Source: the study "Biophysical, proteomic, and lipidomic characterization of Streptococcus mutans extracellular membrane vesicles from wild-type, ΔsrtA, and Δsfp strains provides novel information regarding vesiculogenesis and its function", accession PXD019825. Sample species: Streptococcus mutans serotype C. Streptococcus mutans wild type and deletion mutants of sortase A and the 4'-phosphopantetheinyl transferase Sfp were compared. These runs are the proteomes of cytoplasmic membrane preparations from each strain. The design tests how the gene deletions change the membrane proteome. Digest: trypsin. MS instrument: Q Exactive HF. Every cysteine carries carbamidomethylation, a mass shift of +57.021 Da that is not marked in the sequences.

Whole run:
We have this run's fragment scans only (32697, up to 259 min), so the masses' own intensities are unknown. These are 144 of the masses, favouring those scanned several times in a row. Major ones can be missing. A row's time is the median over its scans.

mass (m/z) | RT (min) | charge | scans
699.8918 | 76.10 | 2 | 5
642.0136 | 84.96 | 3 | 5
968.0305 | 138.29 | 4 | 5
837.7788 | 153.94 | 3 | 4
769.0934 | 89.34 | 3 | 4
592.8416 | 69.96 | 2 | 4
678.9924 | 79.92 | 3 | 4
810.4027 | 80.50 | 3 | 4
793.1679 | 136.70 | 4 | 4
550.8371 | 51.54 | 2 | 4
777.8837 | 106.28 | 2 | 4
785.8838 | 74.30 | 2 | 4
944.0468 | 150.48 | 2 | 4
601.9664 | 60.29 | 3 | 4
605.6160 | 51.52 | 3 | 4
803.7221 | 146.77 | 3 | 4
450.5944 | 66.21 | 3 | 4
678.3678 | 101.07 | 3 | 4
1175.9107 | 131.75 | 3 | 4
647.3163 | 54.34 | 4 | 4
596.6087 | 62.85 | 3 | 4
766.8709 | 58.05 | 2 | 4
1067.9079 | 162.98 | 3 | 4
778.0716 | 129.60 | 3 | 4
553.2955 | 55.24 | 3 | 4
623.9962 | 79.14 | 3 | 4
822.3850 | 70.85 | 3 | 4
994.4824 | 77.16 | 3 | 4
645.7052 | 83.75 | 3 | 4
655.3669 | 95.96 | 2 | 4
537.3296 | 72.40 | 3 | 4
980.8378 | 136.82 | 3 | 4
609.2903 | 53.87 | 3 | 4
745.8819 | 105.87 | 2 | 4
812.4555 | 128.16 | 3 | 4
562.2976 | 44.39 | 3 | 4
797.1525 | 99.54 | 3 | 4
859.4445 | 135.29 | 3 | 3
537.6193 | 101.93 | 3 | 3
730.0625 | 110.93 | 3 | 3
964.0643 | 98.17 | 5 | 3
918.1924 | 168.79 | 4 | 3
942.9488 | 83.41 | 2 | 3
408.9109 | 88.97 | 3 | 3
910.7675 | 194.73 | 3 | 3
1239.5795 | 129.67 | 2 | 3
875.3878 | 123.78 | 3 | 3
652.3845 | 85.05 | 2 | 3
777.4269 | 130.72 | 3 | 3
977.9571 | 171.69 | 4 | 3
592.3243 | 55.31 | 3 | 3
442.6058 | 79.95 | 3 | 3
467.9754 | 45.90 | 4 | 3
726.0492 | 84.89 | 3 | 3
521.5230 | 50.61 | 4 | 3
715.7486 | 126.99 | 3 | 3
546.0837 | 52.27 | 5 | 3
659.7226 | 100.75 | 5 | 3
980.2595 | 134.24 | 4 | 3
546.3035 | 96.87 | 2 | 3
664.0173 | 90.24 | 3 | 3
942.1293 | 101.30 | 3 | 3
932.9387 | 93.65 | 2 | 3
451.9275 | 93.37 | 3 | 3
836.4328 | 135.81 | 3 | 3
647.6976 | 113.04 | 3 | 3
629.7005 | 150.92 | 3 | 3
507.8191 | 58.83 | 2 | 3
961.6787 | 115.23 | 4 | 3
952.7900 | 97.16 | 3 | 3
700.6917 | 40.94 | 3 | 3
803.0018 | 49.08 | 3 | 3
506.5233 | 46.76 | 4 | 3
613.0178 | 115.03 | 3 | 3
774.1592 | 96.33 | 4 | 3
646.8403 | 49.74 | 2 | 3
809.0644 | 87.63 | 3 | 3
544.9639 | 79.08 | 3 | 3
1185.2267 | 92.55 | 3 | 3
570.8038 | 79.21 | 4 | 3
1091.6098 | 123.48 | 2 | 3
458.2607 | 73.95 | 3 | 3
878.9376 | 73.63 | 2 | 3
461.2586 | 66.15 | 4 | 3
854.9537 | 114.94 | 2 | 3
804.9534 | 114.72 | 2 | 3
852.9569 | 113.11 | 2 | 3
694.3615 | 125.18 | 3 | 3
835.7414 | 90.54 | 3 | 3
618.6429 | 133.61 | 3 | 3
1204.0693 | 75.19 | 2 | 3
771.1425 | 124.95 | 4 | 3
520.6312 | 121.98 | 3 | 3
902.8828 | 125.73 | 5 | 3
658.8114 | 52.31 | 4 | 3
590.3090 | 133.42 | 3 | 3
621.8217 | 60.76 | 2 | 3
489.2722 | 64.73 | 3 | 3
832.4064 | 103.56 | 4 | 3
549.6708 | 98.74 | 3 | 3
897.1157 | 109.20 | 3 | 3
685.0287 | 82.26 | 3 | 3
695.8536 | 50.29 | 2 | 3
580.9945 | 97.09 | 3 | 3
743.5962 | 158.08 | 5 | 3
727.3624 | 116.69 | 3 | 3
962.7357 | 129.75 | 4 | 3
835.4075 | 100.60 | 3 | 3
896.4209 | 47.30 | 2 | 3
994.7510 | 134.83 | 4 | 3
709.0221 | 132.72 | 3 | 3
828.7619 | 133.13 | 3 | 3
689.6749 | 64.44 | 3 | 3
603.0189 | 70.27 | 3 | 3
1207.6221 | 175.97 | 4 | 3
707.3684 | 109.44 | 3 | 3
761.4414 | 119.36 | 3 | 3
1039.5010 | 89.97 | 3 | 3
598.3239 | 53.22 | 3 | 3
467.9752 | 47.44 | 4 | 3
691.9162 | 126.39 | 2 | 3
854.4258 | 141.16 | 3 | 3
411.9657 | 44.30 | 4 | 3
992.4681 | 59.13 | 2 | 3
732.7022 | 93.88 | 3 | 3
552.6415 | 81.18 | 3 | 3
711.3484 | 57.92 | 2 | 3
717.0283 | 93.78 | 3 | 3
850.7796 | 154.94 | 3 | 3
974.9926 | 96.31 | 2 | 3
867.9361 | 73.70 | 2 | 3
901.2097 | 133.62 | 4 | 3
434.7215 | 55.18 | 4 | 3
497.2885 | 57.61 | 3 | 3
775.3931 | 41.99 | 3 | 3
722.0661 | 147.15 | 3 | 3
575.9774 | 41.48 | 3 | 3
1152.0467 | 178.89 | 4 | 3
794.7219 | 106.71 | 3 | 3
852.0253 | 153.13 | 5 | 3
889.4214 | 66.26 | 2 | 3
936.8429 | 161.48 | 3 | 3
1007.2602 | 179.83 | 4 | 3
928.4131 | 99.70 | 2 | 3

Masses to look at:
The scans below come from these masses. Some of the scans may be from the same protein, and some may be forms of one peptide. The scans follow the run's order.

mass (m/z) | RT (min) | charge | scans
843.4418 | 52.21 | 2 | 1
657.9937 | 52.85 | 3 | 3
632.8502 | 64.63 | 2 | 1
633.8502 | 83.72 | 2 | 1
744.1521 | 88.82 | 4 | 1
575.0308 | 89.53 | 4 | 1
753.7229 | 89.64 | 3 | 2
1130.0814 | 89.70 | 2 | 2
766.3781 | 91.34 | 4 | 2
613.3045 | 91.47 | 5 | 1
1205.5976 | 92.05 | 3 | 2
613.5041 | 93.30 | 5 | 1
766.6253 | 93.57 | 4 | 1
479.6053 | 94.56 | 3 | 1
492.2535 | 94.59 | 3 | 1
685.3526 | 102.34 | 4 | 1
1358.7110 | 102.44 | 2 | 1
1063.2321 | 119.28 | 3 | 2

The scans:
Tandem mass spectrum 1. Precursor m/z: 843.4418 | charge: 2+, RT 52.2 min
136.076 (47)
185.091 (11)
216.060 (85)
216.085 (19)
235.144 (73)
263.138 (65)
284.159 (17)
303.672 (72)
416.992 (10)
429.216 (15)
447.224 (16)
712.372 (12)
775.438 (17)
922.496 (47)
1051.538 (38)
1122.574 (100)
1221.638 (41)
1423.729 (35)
Proposed sequence: YVTTVAEFANSDKIK (prob. 90%)
Annotated peaks:
Y immonium 136.08
a2 235.14
b2 263.14
b4-H2O 447.22
y13++ 712.37
y8 922.50
y9 1051.54
y10 1122.57
y11 1221.64
y13 1423.73

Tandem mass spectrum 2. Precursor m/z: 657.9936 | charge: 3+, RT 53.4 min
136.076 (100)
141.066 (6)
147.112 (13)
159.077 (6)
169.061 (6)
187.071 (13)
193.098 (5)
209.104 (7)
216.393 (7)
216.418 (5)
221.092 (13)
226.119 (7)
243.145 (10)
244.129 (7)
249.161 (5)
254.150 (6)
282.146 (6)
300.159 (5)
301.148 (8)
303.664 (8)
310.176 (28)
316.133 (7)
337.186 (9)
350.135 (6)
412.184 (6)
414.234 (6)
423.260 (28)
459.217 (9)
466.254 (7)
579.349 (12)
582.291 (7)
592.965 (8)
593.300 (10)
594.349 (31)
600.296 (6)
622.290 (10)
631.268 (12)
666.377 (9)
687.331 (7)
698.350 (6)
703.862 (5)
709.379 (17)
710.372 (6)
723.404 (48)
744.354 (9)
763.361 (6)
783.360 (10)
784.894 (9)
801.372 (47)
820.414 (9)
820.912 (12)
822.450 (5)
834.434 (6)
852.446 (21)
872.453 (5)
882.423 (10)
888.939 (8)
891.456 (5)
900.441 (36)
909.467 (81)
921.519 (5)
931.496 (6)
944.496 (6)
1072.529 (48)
Proposed sequence: NKSEDGLGVYGEGSGVIYK (prob. 99%)
Annotated peaks:
Y immonium 136.08
y1 147.11
int. GE-CO 159.08
int. GE-H2O 169.06
int. GE 187.07
int. YG-CO 193.10
int. YG 221.09
b2-NH3 226.12
b2 243.15
int. SGV 244.13
int. GSGV 301.15
y2 310.18
int. YGE 350.14
y3 423.26
b4 459.22
y5 579.35
b6 631.27
y6 666.38
y7 723.40
b7 744.35
b8-H2O 783.36
b8 801.37
y8-H2O 834.43
y8 852.45
b9-H2O 882.42
y9-H2O 891.46
b9 900.44
y9 909.47
y10 1072.53

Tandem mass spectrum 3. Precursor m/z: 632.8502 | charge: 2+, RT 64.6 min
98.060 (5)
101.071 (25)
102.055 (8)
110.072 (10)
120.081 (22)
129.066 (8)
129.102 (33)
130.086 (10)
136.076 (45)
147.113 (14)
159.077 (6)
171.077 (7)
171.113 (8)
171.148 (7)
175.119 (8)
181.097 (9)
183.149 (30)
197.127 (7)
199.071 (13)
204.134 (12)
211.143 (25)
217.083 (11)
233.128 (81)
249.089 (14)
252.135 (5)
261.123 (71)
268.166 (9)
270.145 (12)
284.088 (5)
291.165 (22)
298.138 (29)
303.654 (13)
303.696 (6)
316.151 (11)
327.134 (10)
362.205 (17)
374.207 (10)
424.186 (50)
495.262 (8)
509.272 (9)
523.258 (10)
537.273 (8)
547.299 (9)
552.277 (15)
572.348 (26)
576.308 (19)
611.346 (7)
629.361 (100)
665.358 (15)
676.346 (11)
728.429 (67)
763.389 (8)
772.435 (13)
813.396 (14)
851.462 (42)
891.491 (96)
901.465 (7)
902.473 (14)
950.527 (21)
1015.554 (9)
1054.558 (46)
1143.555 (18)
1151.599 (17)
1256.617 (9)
Proposed sequence: NTVVSVINYQK (prob. 99%)
Annotated peaks:
Q immonium 101.07
y1-H2O 129.10
y1-NH3 130.09
Y immonium 136.08
y1 147.11
b2-NH3 199.07
b3-NH3 298.14
y6-NH3++ 374.21
y4 552.28
y5 665.36
y7 851.46
y8 950.53

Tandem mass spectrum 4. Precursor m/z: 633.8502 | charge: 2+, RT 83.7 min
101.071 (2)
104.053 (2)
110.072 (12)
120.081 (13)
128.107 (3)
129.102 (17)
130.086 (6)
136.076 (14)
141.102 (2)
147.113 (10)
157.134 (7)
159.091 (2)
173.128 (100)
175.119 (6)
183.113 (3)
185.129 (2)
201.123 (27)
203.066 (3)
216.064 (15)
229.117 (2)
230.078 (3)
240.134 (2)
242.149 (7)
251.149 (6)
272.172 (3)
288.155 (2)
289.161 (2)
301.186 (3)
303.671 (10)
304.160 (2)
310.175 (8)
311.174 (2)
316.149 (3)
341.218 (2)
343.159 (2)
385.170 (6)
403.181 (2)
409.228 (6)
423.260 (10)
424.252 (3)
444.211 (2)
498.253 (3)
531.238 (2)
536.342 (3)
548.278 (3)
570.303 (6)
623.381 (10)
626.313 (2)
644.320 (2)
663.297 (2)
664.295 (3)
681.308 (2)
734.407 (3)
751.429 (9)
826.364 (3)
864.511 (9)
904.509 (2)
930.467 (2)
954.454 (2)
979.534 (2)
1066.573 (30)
Proposed sequence: SISDLQSILYK (prob. 99%)
Annotated peaks:
Q immonium 101.07
y1-H2O 129.10
y1-NH3 130.09
Y immonium 136.08
y1 147.11
a2 173.13
b2-H2O 183.11
b2 201.12
int. SD 203.07
int. DL 229.12
int. LQ 242.15
b3 288.16
y2 310.18
int. ISD 316.15
b4-H2O 385.17
b4 403.18
y3 423.26
y7-NH3++ 424.25
b5-H2O 498.25
y4 536.34
y5 623.38
b6-H2O 626.31
b6 644.32
y6-NH3 734.41
y6 751.43
y7 864.51
y8 979.53
y9 1066.57

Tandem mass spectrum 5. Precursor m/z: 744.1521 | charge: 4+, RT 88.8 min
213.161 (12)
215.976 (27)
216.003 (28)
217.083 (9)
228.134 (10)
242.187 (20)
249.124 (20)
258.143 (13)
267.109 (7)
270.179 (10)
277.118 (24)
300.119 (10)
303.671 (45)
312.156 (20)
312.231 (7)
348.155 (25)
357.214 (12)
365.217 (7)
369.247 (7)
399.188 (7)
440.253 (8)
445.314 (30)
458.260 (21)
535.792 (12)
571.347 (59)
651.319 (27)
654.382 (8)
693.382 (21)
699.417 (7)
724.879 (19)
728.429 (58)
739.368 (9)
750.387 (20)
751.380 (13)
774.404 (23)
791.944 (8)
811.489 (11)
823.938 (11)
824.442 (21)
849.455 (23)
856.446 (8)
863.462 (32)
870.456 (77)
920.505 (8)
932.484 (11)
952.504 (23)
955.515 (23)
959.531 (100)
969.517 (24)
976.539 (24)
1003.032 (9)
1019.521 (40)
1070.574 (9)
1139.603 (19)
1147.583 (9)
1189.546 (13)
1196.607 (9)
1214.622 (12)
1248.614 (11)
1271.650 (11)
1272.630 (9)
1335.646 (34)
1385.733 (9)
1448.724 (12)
Proposed sequence: DTLKIPSDVTSGIVVLSTQSGM[Oxidation]PADGKLK (prob. 99%)
Annotated peaks:
int. IV 213.16
b2 217.08
y2-H2O 242.19
int. SGI 258.14
int. GIV 270.18
int. PSD 300.12
b3-H2O 312.16
int. SGIV 357.21
int. GIVV 369.25
int. PSDV 399.19
b4-H2O 440.25
y4 445.31
b4 458.26
b10++ 535.79
b5 571.35
y14++ 724.88
y7 728.43
y15++ 774.40
y16-CH4SO++ 791.94
y16++ 823.94
y16++ M+1 824.44
b8 870.46
y19-CH4SO++ 920.51
y9 932.48
y19++ 952.50
y10-CH4SO 955.52
b9 969.52
y20++ 1003.03
y10 1019.52
b10 1070.57
b11-H2O 1139.60
y11 1147.58
b12-H2O 1196.61
b12 1214.62
y12 1248.61
y13-CH4SO 1271.65
y13 1335.65
y14 1448.72

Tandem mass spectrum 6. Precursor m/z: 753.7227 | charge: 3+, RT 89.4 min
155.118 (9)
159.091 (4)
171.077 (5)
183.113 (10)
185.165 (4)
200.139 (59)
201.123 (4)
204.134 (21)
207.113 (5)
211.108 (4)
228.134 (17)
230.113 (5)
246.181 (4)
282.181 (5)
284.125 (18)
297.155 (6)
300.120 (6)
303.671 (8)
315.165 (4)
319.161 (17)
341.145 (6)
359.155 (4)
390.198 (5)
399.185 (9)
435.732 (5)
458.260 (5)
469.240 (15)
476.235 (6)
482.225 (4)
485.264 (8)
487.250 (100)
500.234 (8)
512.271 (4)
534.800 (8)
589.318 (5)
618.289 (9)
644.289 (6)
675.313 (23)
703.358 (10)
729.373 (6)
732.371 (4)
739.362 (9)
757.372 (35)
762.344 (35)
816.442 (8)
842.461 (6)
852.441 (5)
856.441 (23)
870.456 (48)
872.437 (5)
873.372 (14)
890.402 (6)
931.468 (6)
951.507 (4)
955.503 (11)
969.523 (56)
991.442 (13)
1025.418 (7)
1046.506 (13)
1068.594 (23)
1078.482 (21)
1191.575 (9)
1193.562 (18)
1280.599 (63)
Proposed sequence: IPSDVTSGIVVLSTQSGMPADGK (prob. 98%)
Annotated peaks:
int. VT-H2O 183.11
int. VT 201.12
y2 204.13
int. TQ 230.11
int. PAD 284.13
int. PSD 300.12
y3 319.16
int. PADG 341.15
y4 390.20
int. PSDV 399.19
y5-H2O 469.24
y5 487.25
int. PSDVT 500.23
b5 512.27
y6 618.29
y7 675.31
a8 729.37
b8-H2O 739.36
b8 757.37
y8 762.34
a9 842.46
b9-H2O 852.44
b9 870.46
y9-NH3 873.37
y9 890.40
b10-H2O 951.51
b10 969.52
y10 991.44
b11 1068.59
y11 1078.48
y12 1191.58
Looks chimeric with: NISFDDINLDDVK/2 at m/z 754.37, with b2 228.13, y2 246.18, b3 315.17, y4 476.24, y5 589.32, y6 703.36, y7 816.44, y8 931.47, y10 1193.56, y11 1280.60

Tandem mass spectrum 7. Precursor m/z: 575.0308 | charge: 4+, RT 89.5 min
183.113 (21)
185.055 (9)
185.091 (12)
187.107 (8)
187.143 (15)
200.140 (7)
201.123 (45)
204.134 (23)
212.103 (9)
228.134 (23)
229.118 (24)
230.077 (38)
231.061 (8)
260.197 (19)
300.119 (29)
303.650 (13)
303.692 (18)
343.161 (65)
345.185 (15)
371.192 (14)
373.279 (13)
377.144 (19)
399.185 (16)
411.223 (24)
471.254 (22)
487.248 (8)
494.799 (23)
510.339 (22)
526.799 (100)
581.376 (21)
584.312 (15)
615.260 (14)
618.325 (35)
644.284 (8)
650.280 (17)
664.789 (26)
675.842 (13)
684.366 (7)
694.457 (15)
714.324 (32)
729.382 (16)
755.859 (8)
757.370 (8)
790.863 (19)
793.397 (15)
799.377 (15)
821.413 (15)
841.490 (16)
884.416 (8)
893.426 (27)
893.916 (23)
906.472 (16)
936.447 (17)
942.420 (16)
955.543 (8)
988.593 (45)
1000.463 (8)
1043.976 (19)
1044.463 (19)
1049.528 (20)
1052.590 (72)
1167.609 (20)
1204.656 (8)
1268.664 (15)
Proposed sequence: IPSDVTSGIVVLSTQSGMPADGK with a calcium ion in place of two protons (+37.947 Da) (unlocalised) (prob. 40%)
Annotated peaks:
y2-NH3 187.11
y2 204.13
y12++ 615.26
y13++ 664.79
y14++ 714.32
b8 757.37
y16-NH3++ 790.86
y16++ 799.38
y18-H2O++ 884.42
y18++ 893.43
y20++ 1000.46
y21++ 1043.98

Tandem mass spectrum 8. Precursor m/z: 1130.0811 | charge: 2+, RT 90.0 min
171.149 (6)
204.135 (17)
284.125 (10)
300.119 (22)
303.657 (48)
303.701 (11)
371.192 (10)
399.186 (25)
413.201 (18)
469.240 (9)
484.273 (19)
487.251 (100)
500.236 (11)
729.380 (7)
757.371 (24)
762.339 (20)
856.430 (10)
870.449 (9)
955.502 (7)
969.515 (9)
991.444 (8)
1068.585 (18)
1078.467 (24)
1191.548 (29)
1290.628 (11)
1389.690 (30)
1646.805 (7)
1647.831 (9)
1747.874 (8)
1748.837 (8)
The same neutral mass as scan 6, in a different charge state. The peaks in common include that scan's b9, b10, b11, y2, y5, y8, y10 and y11.
Proposed sequence: IPSDVTSGIVVLSTQSGMPADGK (prob. 99%)
Annotated peaks:
y2 204.14
int. PSD 300.12
int. PSDV 399.19
b4 413.20
y5-H2O 469.24
y5 487.25
b8 757.37
y8 762.34
b9 870.45
b10 969.52
y10 991.44
b11 1068.59
y11 1078.47
y12 1191.55
y13 1290.63
y14 1389.69
y17 1646.81
y18 1747.87

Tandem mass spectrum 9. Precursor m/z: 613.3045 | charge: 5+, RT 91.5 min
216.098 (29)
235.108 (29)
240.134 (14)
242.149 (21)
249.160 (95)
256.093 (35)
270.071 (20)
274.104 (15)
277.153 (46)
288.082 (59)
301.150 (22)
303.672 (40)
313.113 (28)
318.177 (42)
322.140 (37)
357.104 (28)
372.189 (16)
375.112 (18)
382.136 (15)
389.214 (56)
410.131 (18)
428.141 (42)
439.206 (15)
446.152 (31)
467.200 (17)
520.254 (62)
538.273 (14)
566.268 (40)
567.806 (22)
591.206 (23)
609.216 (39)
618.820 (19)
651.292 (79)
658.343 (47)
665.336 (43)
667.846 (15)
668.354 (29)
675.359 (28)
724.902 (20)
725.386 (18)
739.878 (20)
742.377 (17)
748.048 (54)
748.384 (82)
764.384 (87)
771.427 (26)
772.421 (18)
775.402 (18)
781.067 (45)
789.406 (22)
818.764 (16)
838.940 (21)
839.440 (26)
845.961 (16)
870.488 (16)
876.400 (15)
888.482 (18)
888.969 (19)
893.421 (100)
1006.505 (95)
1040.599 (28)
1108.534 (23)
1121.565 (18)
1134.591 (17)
Proposed sequence: DGDSAYLVTNNHVVKDAEKLEIMMANGK (prob. 99%)
Annotated peaks:
int. TN 216.10
int. AY 235.11
int. YL-CO 249.16
int. DSA-H2O 256.09
b3-H2O 270.07
int. DSA 274.10
int. YL 277.15
b3 288.08
y3-NH3 301.15
y3 318.18
int. SAY 322.14
b4-H2O 357.10
y4-NH3 372.19
b4 375.11
y4 389.21
b5-H2O 428.14
b5 446.15
int. TNNH 467.20
y5 520.25
y10++ 567.81
b6-H2O 591.21
b6 609.22
y6 651.29
y12++ 667.85
y20+++ 748.05
y20+++ M+1 748.38
y7 764.38
y21+++ 781.07
y14++ 789.41
y22+++ 818.76
y15++ 838.94
y15++ M+1 839.44
y8-NH3 876.40
y16++ 888.48
y8 893.42
y9 1006.51
y20++ 1121.57
y10 1134.59

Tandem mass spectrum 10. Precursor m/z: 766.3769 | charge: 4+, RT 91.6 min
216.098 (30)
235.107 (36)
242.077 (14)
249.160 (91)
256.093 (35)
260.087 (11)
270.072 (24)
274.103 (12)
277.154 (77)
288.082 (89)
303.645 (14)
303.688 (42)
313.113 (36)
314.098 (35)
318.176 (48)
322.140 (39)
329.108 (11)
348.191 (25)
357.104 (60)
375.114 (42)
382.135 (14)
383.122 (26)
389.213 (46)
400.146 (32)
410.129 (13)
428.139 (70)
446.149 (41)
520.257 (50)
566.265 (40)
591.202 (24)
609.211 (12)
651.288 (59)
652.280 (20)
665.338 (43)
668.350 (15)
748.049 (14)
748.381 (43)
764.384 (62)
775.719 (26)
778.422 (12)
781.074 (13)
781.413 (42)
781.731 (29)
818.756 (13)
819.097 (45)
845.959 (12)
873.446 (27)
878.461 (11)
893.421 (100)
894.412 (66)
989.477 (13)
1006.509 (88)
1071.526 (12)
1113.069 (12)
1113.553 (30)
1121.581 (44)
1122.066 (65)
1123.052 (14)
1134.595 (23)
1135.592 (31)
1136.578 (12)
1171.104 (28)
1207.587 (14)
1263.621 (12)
The same neutral mass as scan 9, in a different charge state and at about the same time. The peaks in common include that scan's y7, y8, y9, y10, y20++, y20+++, y21+++ and y22+++.
Proposed sequence: DGDSAYLVTNNHVVKDAEKLEIMMANGK (prob. 99%)
Annotated peaks:
int. TN 216.10
int. AY 235.11
int. YL-CO 249.16
int. DSA-H2O 256.09
a3 260.09
b3-H2O 270.07
int. DSA 274.10
int. YL 277.15
b3 288.08
y3 318.18
int. SAY 322.14
int. AYL 348.19
b4-H2O 357.10
b4 375.11
y4 389.21
b5-H2O 428.14
b5 446.15
y5 520.26
b6-H2O 591.20
b6 609.21
y6 651.29
y20+++ 748.05
y7 764.38
y21+++ 781.07
y22+++ 818.76
y8 893.42
y9-NH3 989.48
y9 1006.51
y20-NH3++ 1113.07
y20++ 1121.58
y10 1134.60
y10 M+1 1135.59
y21++ 1171.10
y11 1263.62

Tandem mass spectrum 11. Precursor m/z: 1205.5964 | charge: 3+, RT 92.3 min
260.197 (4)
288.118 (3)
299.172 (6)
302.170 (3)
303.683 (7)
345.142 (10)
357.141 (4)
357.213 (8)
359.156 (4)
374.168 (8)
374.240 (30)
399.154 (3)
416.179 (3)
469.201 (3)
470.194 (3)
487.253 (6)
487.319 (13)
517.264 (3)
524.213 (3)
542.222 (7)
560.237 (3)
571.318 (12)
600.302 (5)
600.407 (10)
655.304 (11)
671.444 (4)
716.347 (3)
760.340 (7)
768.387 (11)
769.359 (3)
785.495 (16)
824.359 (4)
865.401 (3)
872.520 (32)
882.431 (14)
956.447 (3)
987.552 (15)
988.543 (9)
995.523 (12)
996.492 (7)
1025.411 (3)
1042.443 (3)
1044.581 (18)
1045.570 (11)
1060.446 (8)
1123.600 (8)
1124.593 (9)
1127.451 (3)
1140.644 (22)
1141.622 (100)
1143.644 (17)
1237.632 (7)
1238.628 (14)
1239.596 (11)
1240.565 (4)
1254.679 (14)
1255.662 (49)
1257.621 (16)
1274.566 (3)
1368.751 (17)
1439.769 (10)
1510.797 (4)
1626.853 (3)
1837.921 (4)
Proposed sequence: TVTSQNENGETISTNAIQTDAAINPGN[Deamidated]SGGALINIK (prob. 98%)
Annotated peaks:
y2 260.20
int. GET 288.12
int. NAI 299.17
b3 302.17
int. QTD 345.14
int. PGN[Deamidated]S 357.14
y3-NH3 357.21
int. TDAA 359.16
int. STNA 374.17
y3 374.24
int. QTDA 416.18
y4 487.32
b5 517.26
y12++ 571.32
y5 600.41
y6 671.44
b7 760.34
y8 785.50
y9 872.52
y10 987.55
b10-H2O 1042.44
y11 1044.58
b10 1060.45
y12-H2O 1123.60
y12-NH3 1124.59
y12 1141.62
y13-H2O 1237.63
y13-NH3 1238.63
y13 1255.66
b12 1274.57
y14 1368.75
y15 1439.77
y16 1510.80
y19-NH3 1837.92

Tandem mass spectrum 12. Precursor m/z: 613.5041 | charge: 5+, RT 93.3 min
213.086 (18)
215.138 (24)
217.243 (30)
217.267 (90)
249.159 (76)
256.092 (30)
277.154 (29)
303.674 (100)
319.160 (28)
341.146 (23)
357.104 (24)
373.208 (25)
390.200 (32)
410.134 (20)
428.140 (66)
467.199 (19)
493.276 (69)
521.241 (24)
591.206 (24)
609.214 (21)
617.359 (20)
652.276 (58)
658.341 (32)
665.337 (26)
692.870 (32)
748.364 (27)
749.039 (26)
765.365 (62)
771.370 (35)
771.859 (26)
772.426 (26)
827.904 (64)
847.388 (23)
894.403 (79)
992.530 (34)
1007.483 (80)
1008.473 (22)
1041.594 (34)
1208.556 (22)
Against scan 9, the neutral mass is about 1.00 Da heavier. Shared peaks include that scan's b6. Moved by the same mass: that scan's y5 to 521.24, y6 to 652.28, y7 to 765.37, y8 to 894.40, y9 to 1007.48.
Proposed sequence: DGDSAYLVTNNHVVKDAEKLEIMMAN[Deamidated]GK (prob. 85%)
Annotated peaks:
y3 319.16
b4-H2O 357.10
y4 390.20
b5-H2O 428.14
int. TNNH 467.20
y5 521.24
b6-H2O 591.21
b6 609.21
y6 652.28
y20+++ 748.36
y7 765.37
y8 894.40
y9 1007.48

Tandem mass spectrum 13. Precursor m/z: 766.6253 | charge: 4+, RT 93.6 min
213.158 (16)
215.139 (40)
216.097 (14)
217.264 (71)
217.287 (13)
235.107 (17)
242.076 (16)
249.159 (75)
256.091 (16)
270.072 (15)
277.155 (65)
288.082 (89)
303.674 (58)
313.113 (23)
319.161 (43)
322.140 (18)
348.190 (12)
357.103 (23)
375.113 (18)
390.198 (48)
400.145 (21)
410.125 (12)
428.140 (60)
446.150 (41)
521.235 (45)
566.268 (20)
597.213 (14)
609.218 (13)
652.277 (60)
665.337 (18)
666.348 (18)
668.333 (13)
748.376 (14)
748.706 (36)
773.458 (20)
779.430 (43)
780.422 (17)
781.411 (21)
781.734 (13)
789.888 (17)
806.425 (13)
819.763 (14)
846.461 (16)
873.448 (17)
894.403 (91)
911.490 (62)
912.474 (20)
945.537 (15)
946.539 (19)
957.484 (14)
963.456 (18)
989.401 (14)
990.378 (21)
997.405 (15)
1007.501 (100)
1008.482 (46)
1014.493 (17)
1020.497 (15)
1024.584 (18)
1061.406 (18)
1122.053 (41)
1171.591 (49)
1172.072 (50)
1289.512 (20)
Same neutral mass as scan 12, at another charge and at about the same time. Shared peaks include that scan's b6, y3, y4, y5, y6, y8 and y20+++.
Proposed sequence: DGDSAYLVTNNHVVKDAEKLEIMMAN[Deamidated]GK (prob. 95%)
Annotated peaks:
int. LV 213.16
int. TN 216.10
int. AY 235.11
int. YL-CO 249.16
b3-H2O 270.07
int. YL 277.16
b3 288.08
y3 319.16
int. SAY 322.14
int. AYL 348.19
b4-H2O 357.10
b4 375.11
y4 390.20
b5-H2O 428.14
b5 446.15
y5 521.24
b6 609.22
y6 652.28
y12++ 668.33
y20+++ 748.38
y14++ 789.89
y23+++ 873.45
y8 894.40
y17++ 957.48
b19-NH3++ 1020.50
y20++ 1122.05
y21++ 1171.59

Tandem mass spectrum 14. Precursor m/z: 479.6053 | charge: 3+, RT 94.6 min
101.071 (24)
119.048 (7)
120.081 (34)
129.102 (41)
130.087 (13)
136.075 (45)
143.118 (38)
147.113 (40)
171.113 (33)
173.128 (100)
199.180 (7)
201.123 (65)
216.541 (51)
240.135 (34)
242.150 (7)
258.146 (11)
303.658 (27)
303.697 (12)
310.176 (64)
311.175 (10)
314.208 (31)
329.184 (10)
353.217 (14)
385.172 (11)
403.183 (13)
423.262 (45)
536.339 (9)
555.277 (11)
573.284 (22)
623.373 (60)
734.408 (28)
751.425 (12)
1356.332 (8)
Relative to scan 4, the neutral mass is about 170.11 Da heavier. Shared peaks include scan 4's y1, y2, y3, y4, y5 and y6. Shifted by that mass: scan 4's b4 to 573.28 (b6 here).
Proposed sequence: VASISDLQSILYK (prob. 99%)
Annotated peaks:
Q immonium 101.07
y1-H2O 129.10
y1-NH3 130.09
Y immonium 136.08
a2 143.12
y1 147.11
b2 171.11
int. SI-CO 173.13
int. SI 201.12
b3-H2O 240.14
int. LQ 242.15
b3 258.15
y2 310.18
int. SIL 314.21
int. LQS 329.18
b4-H2O 353.22
int. SISD 403.18
y3 423.26
y4 536.34
b6-H2O 555.28
b6 573.28
y5 623.37
y6-NH3 734.41
y6 751.43

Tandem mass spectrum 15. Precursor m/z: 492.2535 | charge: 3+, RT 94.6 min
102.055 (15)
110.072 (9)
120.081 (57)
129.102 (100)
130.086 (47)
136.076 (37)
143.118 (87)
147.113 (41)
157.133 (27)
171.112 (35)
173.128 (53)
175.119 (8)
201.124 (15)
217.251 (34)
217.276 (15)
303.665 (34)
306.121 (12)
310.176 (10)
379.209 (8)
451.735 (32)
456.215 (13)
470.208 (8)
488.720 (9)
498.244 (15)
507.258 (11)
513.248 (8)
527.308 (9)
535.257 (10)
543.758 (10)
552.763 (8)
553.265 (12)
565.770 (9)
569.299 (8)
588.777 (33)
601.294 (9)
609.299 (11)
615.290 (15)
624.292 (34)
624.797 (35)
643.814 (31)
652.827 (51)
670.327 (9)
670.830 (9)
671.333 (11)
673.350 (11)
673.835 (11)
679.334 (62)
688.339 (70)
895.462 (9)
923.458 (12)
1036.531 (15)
Compared with scan 14, this peptide measures about 37.94 Da heavier. The peaks in common include scan 14's b2, y1 and y2.
Proposed sequence: VASISDLQSILYK with a calcium ion in place of two protons (+37.947 Da) (unlocalised) (prob. 90%)
Annotated peaks:
y1-H2O 129.10
y1-NH3 130.09
Y immonium 136.08
a2 143.12
y1 147.11
b2 171.11
int. SI-CO 173.13
int. SI 201.12
y2 310.18
y9-H2O++ 543.76
y9++ 552.76
y10++ 609.30
y11-H2O++ 643.81
y11++ 652.83
y12-H2O++ 679.33
y12++ 688.34

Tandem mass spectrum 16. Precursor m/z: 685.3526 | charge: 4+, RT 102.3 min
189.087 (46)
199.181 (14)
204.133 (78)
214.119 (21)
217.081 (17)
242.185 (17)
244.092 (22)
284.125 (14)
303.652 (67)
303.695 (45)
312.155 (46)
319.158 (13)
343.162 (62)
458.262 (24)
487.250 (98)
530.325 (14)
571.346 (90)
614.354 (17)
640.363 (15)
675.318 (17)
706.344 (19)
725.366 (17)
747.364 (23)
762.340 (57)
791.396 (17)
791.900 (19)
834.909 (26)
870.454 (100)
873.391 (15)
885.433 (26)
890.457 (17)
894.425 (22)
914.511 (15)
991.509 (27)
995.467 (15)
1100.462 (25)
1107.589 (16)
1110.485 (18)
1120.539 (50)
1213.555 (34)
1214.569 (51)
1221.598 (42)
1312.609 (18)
Proposed sequence: not identified

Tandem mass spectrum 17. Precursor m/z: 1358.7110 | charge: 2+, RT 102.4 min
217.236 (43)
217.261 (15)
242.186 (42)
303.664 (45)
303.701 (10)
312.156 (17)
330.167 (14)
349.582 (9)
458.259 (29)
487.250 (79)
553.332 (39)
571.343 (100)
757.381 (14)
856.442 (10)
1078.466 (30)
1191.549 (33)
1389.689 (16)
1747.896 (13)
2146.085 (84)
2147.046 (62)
Compared with scan 8, the neutral mass is about 457.26 Da heavier. Recurring here: that scan's y5, y11, y12, y14 and y18.
Proposed sequence: DTLKIPSDVTSGIVVLSTQSGMPADGK (prob. 90%)
Annotated peaks:
int. LK 242.19
b3-H2O 312.16
b3 330.17
b4 458.26
y5 487.25
b5-H2O 553.33
b5 571.34
y11 1078.47
y12 1191.55
y14 1389.69
y18 1747.90
y22 2146.09

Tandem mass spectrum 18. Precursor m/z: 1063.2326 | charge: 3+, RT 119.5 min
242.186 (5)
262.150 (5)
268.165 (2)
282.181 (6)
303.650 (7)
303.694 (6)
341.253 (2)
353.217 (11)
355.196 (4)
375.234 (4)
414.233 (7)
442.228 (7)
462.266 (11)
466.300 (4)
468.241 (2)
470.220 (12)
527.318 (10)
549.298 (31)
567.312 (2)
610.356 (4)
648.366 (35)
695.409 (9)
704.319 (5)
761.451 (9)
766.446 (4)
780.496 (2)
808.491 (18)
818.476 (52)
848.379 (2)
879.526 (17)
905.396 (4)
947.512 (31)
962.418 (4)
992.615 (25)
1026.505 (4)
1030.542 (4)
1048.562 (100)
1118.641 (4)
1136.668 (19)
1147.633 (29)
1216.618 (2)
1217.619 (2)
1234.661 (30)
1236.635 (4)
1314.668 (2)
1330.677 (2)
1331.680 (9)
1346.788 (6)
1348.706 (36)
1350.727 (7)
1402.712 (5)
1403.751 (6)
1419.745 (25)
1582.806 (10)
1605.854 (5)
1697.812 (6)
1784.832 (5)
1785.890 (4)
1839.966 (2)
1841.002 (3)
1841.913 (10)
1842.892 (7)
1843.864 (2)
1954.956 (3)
Proposed sequence: IKVGEPAIAIGSPLGSDYANSVTEGIVSSLSR (prob. 99%)
Annotated peaks:
b2 242.19
y2 262.15
int. PLG 268.17
int. PAI 282.18
b3 341.25
int. PAIA 353.22
int. IGSP 355.20
y3 375.23
int. KVGE 414.23
y4 462.27
int. PAIAI 466.30
int. PLGSD 470.22
b5 527.32
y5 549.30
y6 648.37
b7 695.41
y7 761.45
a8 780.50
b8 808.49
y8 818.48
b9 879.53
y9 947.51
b10 992.62
y20++ 1026.51
y10-H2O 1030.54
y10 1048.56
b12-H2O 1118.64
b12 1136.67
y11 1147.63
y12-NH3 1217.62
y12 1234.66
y13-H2O 1330.68
y13-NH3 1331.68
b14 1346.79
y13 1348.71
y14-NH3 1402.71
y14 1419.75
y15 1582.81
y16 1697.81
b19 1839.97
y19 1954.96

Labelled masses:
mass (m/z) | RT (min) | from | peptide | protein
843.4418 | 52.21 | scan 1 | YVTTVAEFANSDKIK | htrA
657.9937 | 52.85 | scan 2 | NKSEDGLGVYGEGSGVIYK | htrA
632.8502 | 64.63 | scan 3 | NTVVSVINYQK | htrA
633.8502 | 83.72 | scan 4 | SISDLQSILYK | htrA
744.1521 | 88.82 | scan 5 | DTLKIPSDVTSGIVVLSTQSGM[Oxidation]PADGKLK | htrA
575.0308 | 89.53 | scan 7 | IPSDVTSGIVVLSTQSGMPADGK + a calcium ion in place of two protons (+37.947 Da) (site open) (only a guess) | htrA, if the peptide is right
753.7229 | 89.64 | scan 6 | IPSDVTSGIVVLSTQSGMPADGK | htrA
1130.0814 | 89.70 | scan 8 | IPSDVTSGIVVLSTQSGMPADGK | htrA
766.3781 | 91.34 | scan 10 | DGDSAYLVTNNHVVKDAEKLEIMMANGK | htrA
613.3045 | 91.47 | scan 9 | DGDSAYLVTNNHVVKDAEKLEIMMANGK | htrA
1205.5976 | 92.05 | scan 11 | TVTSQNENGETISTNAIQTDAAINPGN[Deamidated]SGGALINIK | htrA
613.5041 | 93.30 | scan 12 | DGDSAYLVTNNHVVKDAEKLEIMMAN[Deamidated]GK | htrA
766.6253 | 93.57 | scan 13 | DGDSAYLVTNNHVVKDAEKLEIMMAN[Deamidated]GK | htrA
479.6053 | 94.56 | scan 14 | VASISDLQSILYK | htrA
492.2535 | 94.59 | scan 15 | VASISDLQSILYK and a calcium ion in place of two protons (+37.947 Da), position not fixed by the fragments | htrA
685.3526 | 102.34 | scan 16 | unlabelled | -
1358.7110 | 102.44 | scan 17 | DTLKIPSDVTSGIVVLSTQSGMPADGK | htrA
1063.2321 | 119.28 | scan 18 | IKVGEPAIAIGSPLGSDYANSVTEGIVSSLSR | htrA

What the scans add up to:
- Scans 1, 2, 3, 4, 5, 6, 8, 9, 10, 11, 12, 13, 14, 15, 17 and 18: 11 peptides of Serine protease HtrA (htrA, Q8DRQ6). These scans cover residues 70-80, 96-114, 116-143, 167-247, 316-344 and 357-369 of its 402 residues. Scan 7 may belong here too.